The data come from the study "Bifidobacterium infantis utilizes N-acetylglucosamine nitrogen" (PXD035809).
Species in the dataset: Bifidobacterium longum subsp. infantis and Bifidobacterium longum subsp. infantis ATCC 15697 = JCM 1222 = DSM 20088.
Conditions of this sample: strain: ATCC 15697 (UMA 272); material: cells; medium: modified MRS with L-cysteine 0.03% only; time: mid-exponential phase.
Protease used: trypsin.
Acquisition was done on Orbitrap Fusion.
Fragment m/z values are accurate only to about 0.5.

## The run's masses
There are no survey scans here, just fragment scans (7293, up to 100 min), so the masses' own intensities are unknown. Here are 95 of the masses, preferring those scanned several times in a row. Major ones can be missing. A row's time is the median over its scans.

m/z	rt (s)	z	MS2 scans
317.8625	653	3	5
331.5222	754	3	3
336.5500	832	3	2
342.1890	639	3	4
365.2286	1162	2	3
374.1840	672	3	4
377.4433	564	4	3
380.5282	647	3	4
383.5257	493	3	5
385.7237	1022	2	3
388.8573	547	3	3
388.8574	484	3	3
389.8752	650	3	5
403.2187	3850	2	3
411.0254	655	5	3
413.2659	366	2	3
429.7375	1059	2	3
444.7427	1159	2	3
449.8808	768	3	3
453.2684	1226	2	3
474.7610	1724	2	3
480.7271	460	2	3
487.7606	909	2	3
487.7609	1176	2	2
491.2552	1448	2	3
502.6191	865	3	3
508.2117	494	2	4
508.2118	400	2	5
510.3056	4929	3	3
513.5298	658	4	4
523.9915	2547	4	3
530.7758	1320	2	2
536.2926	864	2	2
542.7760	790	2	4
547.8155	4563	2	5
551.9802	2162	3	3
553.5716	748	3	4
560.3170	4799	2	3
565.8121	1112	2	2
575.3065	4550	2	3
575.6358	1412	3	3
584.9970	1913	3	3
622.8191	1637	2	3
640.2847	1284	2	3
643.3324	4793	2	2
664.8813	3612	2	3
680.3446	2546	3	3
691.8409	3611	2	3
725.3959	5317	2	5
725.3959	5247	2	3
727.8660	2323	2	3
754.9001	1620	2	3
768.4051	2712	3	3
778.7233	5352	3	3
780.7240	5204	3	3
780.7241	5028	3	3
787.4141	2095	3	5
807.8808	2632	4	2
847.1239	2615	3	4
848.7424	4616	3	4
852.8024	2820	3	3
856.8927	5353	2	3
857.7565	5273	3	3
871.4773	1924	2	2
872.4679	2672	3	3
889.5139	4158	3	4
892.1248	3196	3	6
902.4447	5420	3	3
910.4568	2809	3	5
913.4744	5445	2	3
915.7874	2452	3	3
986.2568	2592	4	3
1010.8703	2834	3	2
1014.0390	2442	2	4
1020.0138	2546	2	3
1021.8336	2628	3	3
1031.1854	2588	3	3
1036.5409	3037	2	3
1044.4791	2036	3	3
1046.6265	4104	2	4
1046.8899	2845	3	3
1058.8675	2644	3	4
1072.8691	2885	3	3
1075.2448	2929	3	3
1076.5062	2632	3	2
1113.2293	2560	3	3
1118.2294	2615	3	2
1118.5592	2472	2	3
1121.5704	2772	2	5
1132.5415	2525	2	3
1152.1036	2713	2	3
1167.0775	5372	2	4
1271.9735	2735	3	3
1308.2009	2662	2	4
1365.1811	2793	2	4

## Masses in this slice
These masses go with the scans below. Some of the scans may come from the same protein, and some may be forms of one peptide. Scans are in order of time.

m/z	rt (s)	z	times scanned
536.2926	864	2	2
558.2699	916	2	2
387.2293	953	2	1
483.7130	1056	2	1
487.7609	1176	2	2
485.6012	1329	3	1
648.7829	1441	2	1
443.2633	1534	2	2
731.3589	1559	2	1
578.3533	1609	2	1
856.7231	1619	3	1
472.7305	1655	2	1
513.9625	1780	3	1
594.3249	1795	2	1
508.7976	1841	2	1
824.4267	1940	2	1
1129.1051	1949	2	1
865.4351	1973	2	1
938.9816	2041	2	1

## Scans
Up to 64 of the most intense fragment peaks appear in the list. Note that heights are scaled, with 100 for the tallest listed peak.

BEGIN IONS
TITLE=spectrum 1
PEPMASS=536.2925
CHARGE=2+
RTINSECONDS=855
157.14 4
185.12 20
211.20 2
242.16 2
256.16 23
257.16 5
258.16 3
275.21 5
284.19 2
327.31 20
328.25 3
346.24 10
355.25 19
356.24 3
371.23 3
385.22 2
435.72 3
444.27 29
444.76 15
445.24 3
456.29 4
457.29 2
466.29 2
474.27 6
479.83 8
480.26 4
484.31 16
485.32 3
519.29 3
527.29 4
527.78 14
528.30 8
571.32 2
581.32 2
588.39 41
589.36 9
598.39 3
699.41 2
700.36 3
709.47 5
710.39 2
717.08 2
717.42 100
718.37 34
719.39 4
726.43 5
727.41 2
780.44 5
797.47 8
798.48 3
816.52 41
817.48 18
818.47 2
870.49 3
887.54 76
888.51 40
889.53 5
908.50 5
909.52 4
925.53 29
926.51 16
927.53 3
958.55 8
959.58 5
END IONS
Ions assigned: y6 = 717.42, y8 = 887.54, y5 = 588.39, y7 = 816.52, y8 isotope = 888.51, y6 isotope = 718.37, y8++ = 444.27, b9 = 925.53, b3 = 256.16, a4 = 327.31, b2 = 185.12, b4 = 355.25, y7 isotope = 817.48, b5 = 484.31, b9 isotope = 926.51, y3 = 346.24, y5 isotope = 589.36, y9++ = 479.83, y9 = 958.55, b8 = 797.47, y4 = 474.27, b7-NH3 = 709.47, y2 = 275.21, y9 isotope = 959.58, b9-NH3 = 908.50, b7 = 726.43, b8-NH3 = 780.44, a2 = 157.14, prec-H2O++ = 527.29, b5 isotope = 485.32, y8-NH3 = 870.49, y6-NH3 = 700.36, b6 = 598.39, b4 isotope = 356.24, b7-NH3 isotope = 710.39, y5-NH3 = 571.32, b6-NH3 = 581.32, b5-H2O = 466.29, b7 isotope = 727.41, y6-H2O = 699.41
Best match: IAAVENQAQK [almost certain]

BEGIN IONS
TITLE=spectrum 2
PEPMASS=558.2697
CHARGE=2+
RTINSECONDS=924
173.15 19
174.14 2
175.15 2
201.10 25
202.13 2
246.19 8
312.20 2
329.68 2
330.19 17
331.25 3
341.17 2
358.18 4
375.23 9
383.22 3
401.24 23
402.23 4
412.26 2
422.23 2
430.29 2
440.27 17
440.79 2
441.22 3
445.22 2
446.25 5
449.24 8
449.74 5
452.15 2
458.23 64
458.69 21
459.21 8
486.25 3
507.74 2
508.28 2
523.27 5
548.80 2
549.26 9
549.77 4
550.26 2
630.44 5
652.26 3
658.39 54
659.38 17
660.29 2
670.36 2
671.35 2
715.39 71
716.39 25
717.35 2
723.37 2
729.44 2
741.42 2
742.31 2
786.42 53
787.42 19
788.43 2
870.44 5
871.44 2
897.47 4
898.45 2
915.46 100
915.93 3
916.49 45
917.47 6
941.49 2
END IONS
Ions assigned: y9 = 915.46, y7 = 715.39, b5 = 458.23, y6 = 658.39, y8 = 786.42, y7 isotope = 716.39, b2 = 201.10, b4 = 401.24, y9++ = 458.69, y8 isotope = 787.42, a2 = 173.15, y6 isotope = 659.38, b3 = 330.19, b5-H2O = 440.27, y3 = 375.23, prec-H2O++ = 549.26, y9-H2O++ = 449.24, y2 = 246.19, b9 = 870.44, y4 = 446.25, b4 isotope = 402.23, y9-H2O = 897.47, b4-H2O = 383.22, b7-H2O = 652.26, b7 = 670.36, b9 isotope = 871.44, a5 = 430.29, b10 = 941.49, b8 = 741.42
Best match: TVEAGPDAEAR [almost certain]

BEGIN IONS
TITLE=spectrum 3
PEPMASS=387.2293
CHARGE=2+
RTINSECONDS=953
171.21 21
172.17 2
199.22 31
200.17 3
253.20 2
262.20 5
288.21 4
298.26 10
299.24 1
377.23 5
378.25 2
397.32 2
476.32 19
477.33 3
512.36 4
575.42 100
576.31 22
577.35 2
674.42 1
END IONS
Ions assigned: y5 = 575.42, b2 = 199.22, y5 isotope = 576.31, a2 = 171.21, y4 = 476.32, b3 = 298.26, y3 = 377.23, y2 = 262.20, y5++ = 288.21, b5 = 512.36, y4 isotope = 477.33, b4 = 397.32, y3 isotope = 378.25
Best match: VVVVDSR [almost certain]

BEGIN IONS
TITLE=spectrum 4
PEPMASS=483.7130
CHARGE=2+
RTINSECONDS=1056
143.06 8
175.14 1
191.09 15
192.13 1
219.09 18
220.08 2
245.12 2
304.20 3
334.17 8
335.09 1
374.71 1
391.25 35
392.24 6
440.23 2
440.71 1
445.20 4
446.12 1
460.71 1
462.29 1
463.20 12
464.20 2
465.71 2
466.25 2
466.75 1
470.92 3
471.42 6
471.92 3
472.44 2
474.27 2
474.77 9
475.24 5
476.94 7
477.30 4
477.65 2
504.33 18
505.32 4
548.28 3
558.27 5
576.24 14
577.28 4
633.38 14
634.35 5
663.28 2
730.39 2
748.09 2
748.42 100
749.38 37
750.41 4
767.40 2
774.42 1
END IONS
Ions assigned: y6 = 748.42, y6 isotope = 749.38, y3 = 391.25, b2 = 219.09, y4 = 504.33, a2 = 191.09, b5 = 576.24, y5 = 633.38, b4 = 463.20, prec-H2O++ = 474.77, b3 = 334.17, y3 isotope = 392.24, b5-H2O = 558.27, y5 isotope = 634.35, y4 isotope = 505.32, b5 isotope = 577.28, b4-H2O = 445.20, y2 = 304.20, a5 = 548.28, b4 isotope = 464.20, y6-H2O = 730.39, y7++ = 440.23, b6 = 663.28, y1 = 175.14, b4-H2O isotope = 446.12
Best match: SMDEISER [almost certain]

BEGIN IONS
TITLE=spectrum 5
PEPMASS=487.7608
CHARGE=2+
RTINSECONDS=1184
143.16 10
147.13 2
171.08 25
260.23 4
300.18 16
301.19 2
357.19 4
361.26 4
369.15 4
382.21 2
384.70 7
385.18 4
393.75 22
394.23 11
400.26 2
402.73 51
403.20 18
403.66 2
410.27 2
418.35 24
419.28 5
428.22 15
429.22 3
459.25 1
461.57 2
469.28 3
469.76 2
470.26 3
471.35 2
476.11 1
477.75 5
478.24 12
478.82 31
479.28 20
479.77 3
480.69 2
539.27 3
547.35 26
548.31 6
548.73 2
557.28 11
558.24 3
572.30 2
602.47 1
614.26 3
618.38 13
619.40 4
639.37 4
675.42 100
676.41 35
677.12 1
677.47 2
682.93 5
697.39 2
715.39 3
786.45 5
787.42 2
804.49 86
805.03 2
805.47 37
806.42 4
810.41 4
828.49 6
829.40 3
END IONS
Ions assigned: y7 = 675.42, y8 = 804.49, y8++ = 402.73, y7 isotope = 676.41, prec-H2O++ = 478.82, y5 = 547.35, b2 = 171.08, y4 = 418.35, y8-H2O++ = 393.75, b3 = 300.18, b5 = 428.22, y6 = 618.38, b6 = 557.28, a2 = 143.16, b9 = 828.49, y5 isotope = 548.31, y4 isotope = 419.28, y8-H2O = 786.45, b4 = 357.19, y6 isotope = 619.40, y2 = 260.23, b9-H2O = 810.41, y3 = 361.26, b5 isotope = 429.22, b9 isotope = 829.40, b6-H2O = 539.27, b6 isotope = 558.24, b8 = 715.39, b7 = 614.26, b8-H2O = 697.39, b5-H2O = 410.27, y1 = 147.13
Best match: GLEGAEGTLK [almost certain]

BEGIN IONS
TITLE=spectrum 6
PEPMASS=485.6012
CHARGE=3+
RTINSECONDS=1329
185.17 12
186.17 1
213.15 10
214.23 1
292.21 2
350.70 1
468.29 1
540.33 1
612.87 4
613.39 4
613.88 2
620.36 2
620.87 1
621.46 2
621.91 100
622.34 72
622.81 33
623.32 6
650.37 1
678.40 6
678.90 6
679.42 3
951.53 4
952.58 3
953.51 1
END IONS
Ions assigned: y11++ = 621.91, a2 = 185.17, b2 = 213.15, y12++ = 678.40, y11-H2O++ = 612.87, y9 = 951.53, y9 isotope = 952.58, y6 = 650.37
Best match: VIYKPGFTESVSK [highly likely]

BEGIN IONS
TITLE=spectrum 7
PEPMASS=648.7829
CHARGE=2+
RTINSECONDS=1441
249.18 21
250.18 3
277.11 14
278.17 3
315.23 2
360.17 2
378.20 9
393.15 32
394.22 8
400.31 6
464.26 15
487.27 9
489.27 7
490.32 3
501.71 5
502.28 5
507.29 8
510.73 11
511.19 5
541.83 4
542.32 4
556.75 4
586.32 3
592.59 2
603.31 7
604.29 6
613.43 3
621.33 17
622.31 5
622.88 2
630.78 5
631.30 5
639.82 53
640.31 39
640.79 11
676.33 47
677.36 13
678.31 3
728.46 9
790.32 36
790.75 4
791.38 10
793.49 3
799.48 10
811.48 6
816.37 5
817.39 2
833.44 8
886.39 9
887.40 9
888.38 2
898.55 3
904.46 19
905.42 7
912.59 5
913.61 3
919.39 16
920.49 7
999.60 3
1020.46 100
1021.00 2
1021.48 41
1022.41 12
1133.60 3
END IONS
Ions assigned: y9 = 1020.46, prec-H2O++ = 639.82, y6 = 676.33, y7 = 790.32, y3 = 393.15, a2 = 249.18, b8 = 904.46, b5 = 621.33, y8 = 919.39, y4 = 464.26, b2 = 277.11, y6 isotope = 677.36, y9++ = 510.73, b8-NH3 = 887.40, b8-H2O = 886.39, b3 = 378.20, b7 = 833.44, y3 isotope = 394.22, b4 = 507.29, b8 isotope = 905.42, y8 isotope = 920.49, b5-H2O = 603.31, b4-H2O = 489.27, b7-NH3 = 816.37, b5 isotope = 622.31, b4-H2O isotope = 490.32, b8-NH3 isotope = 888.38, b7-NH3 isotope = 817.39, b3-H2O = 360.17
Best match: YLTENPDAPC[+45.9877]K [highly likely]

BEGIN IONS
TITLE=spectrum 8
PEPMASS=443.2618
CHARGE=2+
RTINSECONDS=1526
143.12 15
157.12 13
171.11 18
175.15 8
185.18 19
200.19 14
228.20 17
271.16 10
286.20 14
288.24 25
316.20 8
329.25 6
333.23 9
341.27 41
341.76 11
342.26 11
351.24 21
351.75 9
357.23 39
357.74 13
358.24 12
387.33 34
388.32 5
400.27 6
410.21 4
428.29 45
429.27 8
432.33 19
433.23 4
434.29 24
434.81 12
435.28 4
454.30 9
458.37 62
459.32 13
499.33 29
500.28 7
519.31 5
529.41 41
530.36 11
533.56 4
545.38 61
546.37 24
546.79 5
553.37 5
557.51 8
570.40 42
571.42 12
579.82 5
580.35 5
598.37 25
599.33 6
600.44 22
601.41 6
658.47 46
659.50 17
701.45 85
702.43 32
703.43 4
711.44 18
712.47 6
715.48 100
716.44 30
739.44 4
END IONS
Ions assigned: y7 = 715.48, y4 = 458.37, b5 = 428.29, y5 = 529.41, b4 = 357.23, y3 = 387.33, y7 isotope = 716.44, b6 = 499.33, y2 = 288.24, b7 = 598.37, prec-H2O++ = 434.29, y6 = 600.44, b2 = 171.11, b8 = 711.44, a2 = 143.12, b3 = 286.20, y4 isotope = 459.32, y1-H2O = 157.12, y5 isotope = 530.36, y1 = 175.15, b5 isotope = 429.27, b6 isotope = 500.28, a4 = 329.25, y6 isotope = 601.41, a5 = 400.27, b8 isotope = 712.47, b7 isotope = 599.33, y3 isotope = 388.32, b7-H2O = 580.35, b5-H2O = 410.21
Best match: GIDAAAVLR [almost certain]

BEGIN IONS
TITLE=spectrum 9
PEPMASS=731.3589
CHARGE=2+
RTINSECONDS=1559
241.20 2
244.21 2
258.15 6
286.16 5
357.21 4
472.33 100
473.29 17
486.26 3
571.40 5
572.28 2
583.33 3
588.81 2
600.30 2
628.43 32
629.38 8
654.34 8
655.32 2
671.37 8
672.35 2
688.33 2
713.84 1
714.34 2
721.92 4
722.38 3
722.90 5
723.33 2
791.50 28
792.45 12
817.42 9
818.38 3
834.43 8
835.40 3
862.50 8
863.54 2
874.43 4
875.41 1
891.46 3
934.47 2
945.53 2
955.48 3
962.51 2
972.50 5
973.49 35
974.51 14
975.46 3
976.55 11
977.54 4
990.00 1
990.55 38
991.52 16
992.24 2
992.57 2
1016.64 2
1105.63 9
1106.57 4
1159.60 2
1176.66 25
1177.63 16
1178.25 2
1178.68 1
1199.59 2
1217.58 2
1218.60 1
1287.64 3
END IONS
Ions assigned: y4 = 472.33, b9 = 990.55, b9-NH3 = 973.49, y6 = 628.43, y7 = 791.50, y11 = 1176.66, y4 isotope = 473.29, b9 isotope = 991.52, y11 isotope = 1177.63, b9-NH3 isotope = 974.51, y7 isotope = 792.45, y9 = 976.55, b7-NH3 = 817.42, y10 = 1105.63, y6 isotope = 629.38, b6-NH3 = 654.34, b7 = 834.43, y8 = 862.50, b6 = 671.37, a2 = 258.15, y5 = 571.40, b9-H2O = 972.50, y10 isotope = 1106.57, b8-NH3 = 874.43, y9 isotope = 977.54, b7-NH3 isotope = 818.38, prec-H2O++ = 722.38, b8 = 891.46, b5-NH3 = 583.33, b4 = 486.26, b7 isotope = 835.40, b12 = 1287.64, b5 = 600.30, b6-NH3 isotope = 655.32, b6 isotope = 672.35, b8-NH3 isotope = 875.41
Best match: WVAENAYGVPAER [almost certain]

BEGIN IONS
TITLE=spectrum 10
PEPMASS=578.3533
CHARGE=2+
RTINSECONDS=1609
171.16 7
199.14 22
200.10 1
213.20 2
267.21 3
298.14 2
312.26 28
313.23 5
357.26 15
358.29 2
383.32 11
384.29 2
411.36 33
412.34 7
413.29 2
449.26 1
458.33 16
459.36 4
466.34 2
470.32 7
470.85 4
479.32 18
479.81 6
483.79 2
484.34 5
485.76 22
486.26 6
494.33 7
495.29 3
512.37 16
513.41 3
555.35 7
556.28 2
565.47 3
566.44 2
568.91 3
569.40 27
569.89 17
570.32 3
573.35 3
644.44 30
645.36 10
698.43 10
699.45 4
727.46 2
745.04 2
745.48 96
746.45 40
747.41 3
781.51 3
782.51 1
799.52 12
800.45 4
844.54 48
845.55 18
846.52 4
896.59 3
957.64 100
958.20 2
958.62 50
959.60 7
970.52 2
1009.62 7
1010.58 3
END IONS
Ions assigned: y9 = 957.64, y7 = 745.48, y8 = 844.54, y7 isotope = 746.45, b4 = 411.36, y6 = 644.44, b3 = 312.26, prec-H2O++ = 569.40, b2 = 199.14, y8 isotope = 845.55, y9++ = 479.32, b5 = 512.37, y4 = 458.33, y3 = 357.26, b8 = 799.52, a4 = 383.32, y6 isotope = 645.36, b7 = 698.43, b10 = 1009.62, y5-H2O = 555.35, b5-H2O = 494.33, a2 = 171.16, b4 isotope = 412.34, a5 = 484.34, b7 isotope = 699.45, y4 isotope = 459.36, b8 isotope = 800.45, b6-H2O = 565.47, b5 isotope = 513.41, b10 isotope = 1010.58, y5 = 573.35, b9 = 896.59, b8-H2O = 781.51, b5-H2O isotope = 495.29, y3 isotope = 358.29, y7-H2O = 727.46
Best match: VVLVTADTPLK [almost certain]

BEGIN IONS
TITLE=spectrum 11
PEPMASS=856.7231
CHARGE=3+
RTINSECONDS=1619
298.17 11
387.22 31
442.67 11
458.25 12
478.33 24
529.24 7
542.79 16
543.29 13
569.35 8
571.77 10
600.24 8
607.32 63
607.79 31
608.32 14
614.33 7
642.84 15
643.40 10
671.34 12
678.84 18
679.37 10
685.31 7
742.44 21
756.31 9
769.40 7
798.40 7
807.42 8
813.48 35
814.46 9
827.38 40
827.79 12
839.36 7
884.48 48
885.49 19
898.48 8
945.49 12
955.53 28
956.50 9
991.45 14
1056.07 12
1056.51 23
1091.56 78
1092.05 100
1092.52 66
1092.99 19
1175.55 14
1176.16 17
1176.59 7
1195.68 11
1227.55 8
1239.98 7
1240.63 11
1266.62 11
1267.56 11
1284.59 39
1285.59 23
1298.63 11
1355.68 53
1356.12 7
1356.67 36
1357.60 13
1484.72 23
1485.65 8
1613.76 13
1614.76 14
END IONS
Ions assigned: b23++ = 1091.56, b13++ = 607.32, y14 = 1355.68, b10 = 884.48, y13 = 1284.59, b9 = 813.48, y4 = 387.22, b11 = 955.53, b11++ = 478.33, y13 isotope = 1285.59, y15 = 1484.72, b8 = 742.44, b10 isotope = 885.49, b12++ = 542.79, b14++ = 642.84, y16 isotope = 1614.76, b21++ = 991.45, b25++ = 1175.55, y16 = 1613.76, b7 = 671.34, b22++ = 1056.07, y5 = 458.25, b10++ = 442.67, b14-H2O or y13-H2O = 1266.62, b9 isotope = 814.46, b11 isotope = 956.50, y6-H2O = 569.35, y15 isotope = 1485.65, b6 = 600.24, y16++ = 807.42, y16-H2O++ = 798.40, y8-H2O = 769.40
Best match: AKAEAEAAAAAEEAPAEEAAEEAPAEA [almost certain]

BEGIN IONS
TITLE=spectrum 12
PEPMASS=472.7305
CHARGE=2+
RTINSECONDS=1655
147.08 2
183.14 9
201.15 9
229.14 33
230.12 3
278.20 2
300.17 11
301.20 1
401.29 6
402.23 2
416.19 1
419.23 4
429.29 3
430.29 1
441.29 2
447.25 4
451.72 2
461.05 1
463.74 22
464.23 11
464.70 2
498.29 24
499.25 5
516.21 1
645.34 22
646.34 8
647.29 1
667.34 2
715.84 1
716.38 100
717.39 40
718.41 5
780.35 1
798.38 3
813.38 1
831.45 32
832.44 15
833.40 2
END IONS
Ions assigned: y6 = 716.38, y6 isotope = 717.39, b2 = 229.14, y7 = 831.45, y4 = 498.29, y5 = 645.34, prec-H2O++ = 463.74, y7 isotope = 832.44, b3 = 300.17, a2 = 201.15, y5 isotope = 646.34, y4 isotope = 499.25, a4 = 419.23, b4 = 447.25, b7 = 798.38, b4-H2O = 429.29, y2 = 278.20, y3 = 441.29, b6 = 667.34
Best match: IDAFGYMK [almost certain]

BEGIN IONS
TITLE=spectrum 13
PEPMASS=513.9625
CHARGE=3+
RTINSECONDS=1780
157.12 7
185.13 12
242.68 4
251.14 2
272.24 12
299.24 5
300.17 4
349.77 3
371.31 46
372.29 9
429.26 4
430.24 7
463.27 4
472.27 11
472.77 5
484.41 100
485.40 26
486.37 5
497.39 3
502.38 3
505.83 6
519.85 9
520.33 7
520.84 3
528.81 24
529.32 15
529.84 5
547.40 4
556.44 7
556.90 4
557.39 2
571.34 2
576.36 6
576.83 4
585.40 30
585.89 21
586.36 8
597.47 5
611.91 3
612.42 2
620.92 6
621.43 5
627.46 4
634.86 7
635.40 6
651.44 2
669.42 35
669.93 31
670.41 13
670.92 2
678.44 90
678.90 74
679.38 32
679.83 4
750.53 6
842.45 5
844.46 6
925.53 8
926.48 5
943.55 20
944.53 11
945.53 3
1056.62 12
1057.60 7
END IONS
Ions assigned: y4 = 484.41, y12++ = 678.44, y3 = 371.31, y12-H2O++ = 669.42, b11++ = 585.40, y4 isotope = 485.40, b10++ = 528.81, b9 = 943.55, b2 = 185.13, b10 = 1056.62, y2 = 272.24, b9++ = 472.27, b9 isotope = 944.53, y3 isotope = 372.29, b10-H2O++ = 519.85, b9-H2O = 925.53, y10++ = 556.44, b12++ = 634.86, b10 isotope = 1057.60, y11++ = 620.92, y5 = 597.47, b8 = 842.45, b9-H2O isotope = 926.48, b4 = 429.26, y4++ = 242.68, y6++ = 349.77
Best match: AIDEGKLDTILVPR [almost certain]

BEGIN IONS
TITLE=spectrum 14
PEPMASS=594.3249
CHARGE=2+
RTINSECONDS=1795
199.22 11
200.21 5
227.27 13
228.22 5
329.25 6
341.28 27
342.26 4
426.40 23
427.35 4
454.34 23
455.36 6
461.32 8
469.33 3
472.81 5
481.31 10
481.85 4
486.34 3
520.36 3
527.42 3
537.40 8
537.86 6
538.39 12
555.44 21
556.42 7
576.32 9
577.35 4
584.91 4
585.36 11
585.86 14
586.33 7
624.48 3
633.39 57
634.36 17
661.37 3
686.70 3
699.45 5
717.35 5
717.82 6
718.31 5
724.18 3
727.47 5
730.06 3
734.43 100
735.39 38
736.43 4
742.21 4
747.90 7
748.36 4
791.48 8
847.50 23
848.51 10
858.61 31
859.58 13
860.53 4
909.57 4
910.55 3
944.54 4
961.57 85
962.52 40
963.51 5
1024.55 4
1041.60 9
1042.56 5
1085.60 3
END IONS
Ions assigned: y6 = 734.43, y8 = 961.57, y5 = 633.39, y8 isotope = 962.52, y6 isotope = 735.39, b3 = 341.28, b4 = 454.34, y7 = 847.50, a4 = 426.40, b5 = 555.44, y5 isotope = 634.36, b2 = 227.27, b5-NH3 = 538.39, prec-H2O++ = 585.36, a2 = 199.22, y8++ = 481.31, y7 isotope = 848.51, b9 = 1041.60, y4 = 576.32, b5-H2O = 537.40, y3 = 461.32, b5 isotope = 556.42, y9++ = 537.86, b4 isotope = 455.36, b9 isotope = 1042.56, b7 = 727.47, y6-NH3 = 717.35, a7 = 699.45, y4 isotope = 577.35, b9-NH3 = 1024.55, y8-NH3 = 944.54, a5 = 527.42
Best match: LLNITGDWQK [almost certain]

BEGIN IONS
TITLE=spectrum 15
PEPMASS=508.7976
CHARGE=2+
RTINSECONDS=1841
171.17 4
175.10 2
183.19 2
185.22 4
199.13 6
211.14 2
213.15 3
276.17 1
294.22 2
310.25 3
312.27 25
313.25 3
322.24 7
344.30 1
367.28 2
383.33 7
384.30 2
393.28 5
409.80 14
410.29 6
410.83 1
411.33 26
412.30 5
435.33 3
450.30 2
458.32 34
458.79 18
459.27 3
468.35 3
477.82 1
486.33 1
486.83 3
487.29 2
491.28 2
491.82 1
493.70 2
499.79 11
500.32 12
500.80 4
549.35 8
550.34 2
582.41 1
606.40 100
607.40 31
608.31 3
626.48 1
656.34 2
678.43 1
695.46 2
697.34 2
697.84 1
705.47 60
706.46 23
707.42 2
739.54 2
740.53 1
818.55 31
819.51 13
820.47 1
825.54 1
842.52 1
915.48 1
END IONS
Ions assigned: y5 = 606.40, y6 = 705.47, y8++ = 458.32, y5 isotope = 607.40, y7 = 818.55, b4 = 411.33, b3 = 312.27, y6 isotope = 706.46, y7++ = 409.80, y7 isotope = 819.51, prec-H2O++ = 499.79, y4 = 549.35, a4 = 383.33, y2 = 322.24, b2 = 199.13, b4 isotope = 412.30, b4-H2O = 393.28, a2 = 171.17, b5 = 468.35, y3 = 435.33, b7 = 695.46, b3-H2O = 294.22, y4 isotope = 550.34
Best match: TPIVGNLFR [almost certain]

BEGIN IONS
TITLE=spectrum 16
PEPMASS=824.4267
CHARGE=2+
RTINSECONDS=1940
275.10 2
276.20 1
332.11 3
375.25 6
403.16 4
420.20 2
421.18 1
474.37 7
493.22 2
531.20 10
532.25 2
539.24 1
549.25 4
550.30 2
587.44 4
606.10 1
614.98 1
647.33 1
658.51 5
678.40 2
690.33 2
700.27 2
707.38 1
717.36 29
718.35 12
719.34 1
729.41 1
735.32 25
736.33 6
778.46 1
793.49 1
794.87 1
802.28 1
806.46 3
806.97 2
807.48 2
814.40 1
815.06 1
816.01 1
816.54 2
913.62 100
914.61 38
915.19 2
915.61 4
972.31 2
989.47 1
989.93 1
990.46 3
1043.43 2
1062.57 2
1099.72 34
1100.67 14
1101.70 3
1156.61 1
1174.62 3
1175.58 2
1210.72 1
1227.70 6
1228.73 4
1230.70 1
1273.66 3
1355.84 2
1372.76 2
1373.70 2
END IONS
Ions assigned: y9 = 913.62, y9 isotope = 914.61, y10 = 1099.72, b6-H2O = 717.36, b6 = 735.32, y10 isotope = 1100.67, b5-H2O = 531.20, y4 = 474.37, y3 = 375.25, y11 = 1227.70, b6 isotope = 736.33, y6 = 658.51, b4-H2O = 403.16, b5 = 549.25, y11 isotope = 1228.73, y5 = 587.44, b11 = 1174.62, b12 = 1273.66, b3-H2O = 332.11, b9 = 990.46, b13 = 1372.76, b2-H2O = 275.10, y8 = 816.54, y13++ = 678.40, b11 isotope = 1175.58, b5 isotope = 550.30, b13 isotope = 1373.70
Best match: EYGAQWPSAAIVVTR [almost certain]

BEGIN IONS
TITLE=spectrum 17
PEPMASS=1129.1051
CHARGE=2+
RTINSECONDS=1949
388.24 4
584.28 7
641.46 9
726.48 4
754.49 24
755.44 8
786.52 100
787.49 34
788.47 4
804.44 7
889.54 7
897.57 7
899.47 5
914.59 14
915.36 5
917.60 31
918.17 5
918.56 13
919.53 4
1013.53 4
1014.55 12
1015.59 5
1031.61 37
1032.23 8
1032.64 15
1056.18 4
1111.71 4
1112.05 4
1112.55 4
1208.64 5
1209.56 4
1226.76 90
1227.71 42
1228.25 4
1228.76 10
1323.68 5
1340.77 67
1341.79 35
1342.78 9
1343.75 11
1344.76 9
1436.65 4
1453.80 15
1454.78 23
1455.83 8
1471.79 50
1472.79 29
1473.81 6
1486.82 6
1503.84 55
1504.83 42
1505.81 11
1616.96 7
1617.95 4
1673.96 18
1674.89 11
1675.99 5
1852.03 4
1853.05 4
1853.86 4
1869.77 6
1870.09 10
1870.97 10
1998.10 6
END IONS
Ions assigned: y7 = 786.52, y11 = 1226.76, y12 = 1340.77, y13 = 1503.84, b13 = 1471.79, y11 isotope = 1227.71, y13 isotope = 1504.83, b9 = 1031.61, y12 isotope = 1341.79, y7 isotope = 787.49, b8 = 917.60, b13 isotope = 1472.79, b7 = 754.49, b13-NH3 = 1454.78, y15 = 1673.96, b13-H2O = 1453.80, y8 = 914.59, b9-NH3 = 1014.55, y15 isotope = 1674.89, b12 = 1343.75, b17 isotope = 1870.97, b17 = 1870.09, b12 isotope = 1344.76, b6 = 641.46, b13-NH3 isotope = 1455.83, b7 isotope = 755.44, a8 = 889.54, y14 = 1616.96, b5 = 584.28, y8-NH3 = 897.57, b18 = 1998.10, y13-NH3 = 1486.82, y12-NH3 = 1323.68, b8-H2O = 899.47, y9 = 1015.59, y11-H2O = 1208.64, a7 = 726.48, y10-NH3 = 1112.55, y3 = 388.24, b17-H2O = 1852.03, y11-H2O isotope = 1209.56, y14 isotope = 1617.95, b9-H2O = 1013.53
Best match: VIEEIGIYNPNTQPSTIQIK [almost certain]

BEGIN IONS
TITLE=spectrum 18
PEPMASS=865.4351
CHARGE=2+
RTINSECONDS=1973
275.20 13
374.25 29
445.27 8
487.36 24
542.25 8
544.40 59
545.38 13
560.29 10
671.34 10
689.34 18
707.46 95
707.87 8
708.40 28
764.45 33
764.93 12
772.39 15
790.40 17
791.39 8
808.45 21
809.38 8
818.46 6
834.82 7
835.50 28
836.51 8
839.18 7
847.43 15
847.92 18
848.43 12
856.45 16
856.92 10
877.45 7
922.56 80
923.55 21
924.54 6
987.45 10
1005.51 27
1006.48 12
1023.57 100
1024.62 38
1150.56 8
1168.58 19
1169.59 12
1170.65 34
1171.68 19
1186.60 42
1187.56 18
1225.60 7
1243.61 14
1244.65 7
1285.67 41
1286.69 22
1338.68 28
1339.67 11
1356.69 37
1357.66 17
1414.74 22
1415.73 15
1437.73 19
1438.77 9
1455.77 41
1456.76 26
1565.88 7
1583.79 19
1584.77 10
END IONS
Ions assigned: y9 = 1023.57, y6 = 707.46, y8 = 922.56, y5 = 544.40, b10 = 1186.60, b13 = 1455.77, y11 = 1285.67, y9 isotope = 1024.62, b12 = 1356.69, y10 = 1170.65, y13++ = 764.45, y3 = 374.25, b12-H2O = 1338.68, y7 = 835.50, b9-H2O = 1005.51, b13 isotope = 1456.76, y4 = 487.36, y11 isotope = 1286.69, y12 = 1414.74, b7 = 808.45, y8 isotope = 923.55, b14 = 1583.79, y10 isotope = 1171.68, b13-H2O = 1437.73, b10-H2O = 1168.58, b10 isotope = 1187.56, b6-H2O = 689.34, b12 isotope = 1357.66, b7-H2O = 790.40, prec-H2O++ = 856.45, y12 isotope = 1415.73, b11 = 1243.61, y5 isotope = 545.38, y2 = 275.20, b14 isotope = 1584.77, b5 = 560.29, b13-H2O isotope = 1438.77, y12++ = 707.87, b7 isotope = 809.38, b7-H2O isotope = 791.39, y7 isotope = 836.51, b4 = 445.27, b5-H2O = 542.25, b14-H2O = 1565.88, b8-H2O = 877.45, b11-H2O = 1225.60, b11 isotope = 1244.65, y7-NH3 = 818.46
Best match: TTIEDFTSQYGLVQK [almost certain]

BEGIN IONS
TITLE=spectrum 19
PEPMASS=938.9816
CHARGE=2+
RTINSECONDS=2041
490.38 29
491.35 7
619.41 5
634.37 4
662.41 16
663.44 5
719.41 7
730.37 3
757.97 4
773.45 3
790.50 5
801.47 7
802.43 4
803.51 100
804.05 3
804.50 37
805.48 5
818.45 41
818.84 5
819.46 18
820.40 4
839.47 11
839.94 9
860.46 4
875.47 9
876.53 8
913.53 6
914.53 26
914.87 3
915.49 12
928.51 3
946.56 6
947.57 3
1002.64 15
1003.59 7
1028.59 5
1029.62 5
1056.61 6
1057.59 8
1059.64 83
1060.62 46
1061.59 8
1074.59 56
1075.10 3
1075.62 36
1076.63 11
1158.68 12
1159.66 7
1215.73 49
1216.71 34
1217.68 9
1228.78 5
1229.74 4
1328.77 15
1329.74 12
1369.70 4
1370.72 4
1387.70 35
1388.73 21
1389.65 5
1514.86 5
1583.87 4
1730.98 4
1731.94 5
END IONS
Ions assigned: y7 = 803.51, y10 = 1059.64, b10 = 1074.59, y12 = 1215.73, y10 isotope = 1060.62, b7 = 818.45, b13 = 1387.70, y12 isotope = 1216.71, y4 = 490.38, y8-NH3 = 914.53, b13 isotope = 1388.73, b5 = 662.41, y9 = 1002.64, y13 = 1328.77, y13 isotope = 1329.74, y11 = 1158.68, y15++ = 839.47, b8 = 875.47, b10-NH3 = 1057.59, y9 isotope = 1003.59, y11 isotope = 1159.66, b6 = 719.41, y4 isotope = 491.35, b7-NH3 = 801.47, y8-H2O = 913.53, b10-H2O = 1056.61, b9 = 946.56, y5 = 619.41, a7 = 790.50, b16 isotope = 1731.94, b5 isotope = 663.44, y14 = 1514.86, b16 = 1730.98, b13-H2O = 1369.70, a5 = 634.37, b7-NH3 isotope = 802.43, b15 = 1583.87, y14++ = 757.97, b9 isotope = 947.57, b9-H2O = 928.51
Best match: AQYWLGVGAQPSEPVFK [almost certain]

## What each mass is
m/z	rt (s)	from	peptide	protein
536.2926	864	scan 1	IAAVENQAQK	rpsP
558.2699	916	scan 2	TVEAGPDAEAR	rpsP
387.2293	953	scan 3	VVVVDSR	rpsP
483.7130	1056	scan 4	SMDEISER	formate--tetrahydrofolate ligase (B7GT87)
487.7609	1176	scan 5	GLEGAEGTLK	rpsP
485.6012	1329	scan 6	VIYKPGFTESVSK	formate--tetrahydrofolate ligase (B7GT87)
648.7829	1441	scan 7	YLTENPDAPC[+45.9877]K	formate--tetrahydrofolate ligase (B7GT87)
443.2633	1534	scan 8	GIDAAAVLR	formate--tetrahydrofolate ligase (B7GT87)
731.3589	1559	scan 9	WVAENAYGVPAER	formate--tetrahydrofolate ligase (B7GT87)
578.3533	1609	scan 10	VVLVTADTPLK	formate--tetrahydrofolate ligase (B7GT87)
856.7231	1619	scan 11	AKAEAEAAAAAEEAPAEEAAEEAPAEA	rpsP
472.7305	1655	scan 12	IDAFGYMK	formate--tetrahydrofolate ligase (B7GT87)
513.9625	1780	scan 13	AIDEGKLDTILVPR	formate--tetrahydrofolate ligase (B7GT87)
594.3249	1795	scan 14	LLNITGDWQK	rpsP
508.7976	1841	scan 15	TPIVGNLFR	formate--tetrahydrofolate ligase (B7GT87)
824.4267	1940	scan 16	EYGAQWPSAAIVVTR	formate--tetrahydrofolate ligase (B7GT87)
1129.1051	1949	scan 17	VIEEIGIYNPNTQPSTIQIK	rpsP
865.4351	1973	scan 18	TTIEDFTSQYGLVQK	formate--tetrahydrofolate ligase (B7GT87)
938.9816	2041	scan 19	AQYWLGVGAQPSEPVFK	rpsP

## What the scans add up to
- Scans 1, 2, 3, 5, 11, 14, 17 and 19: 8 peptides of Small ribosomal subunit protein bS16 (rpsP, B7GMZ8). These scans cover residues 20-26, 33-52, 56-82, 85-115 and 127-153 of its 153 residues.
- Scans 4, 6, 7, 8, 9, 10, 12, 13, 15, 16 and 18: 11 peptides of formate--tetrahydrofolate ligase (Blon_0181, B7GT87). These scans cover residues 2-35, 39-49, 71-79, 133-146, 188-195, 293-307, 363-371 and 411-436 of its 505 residues.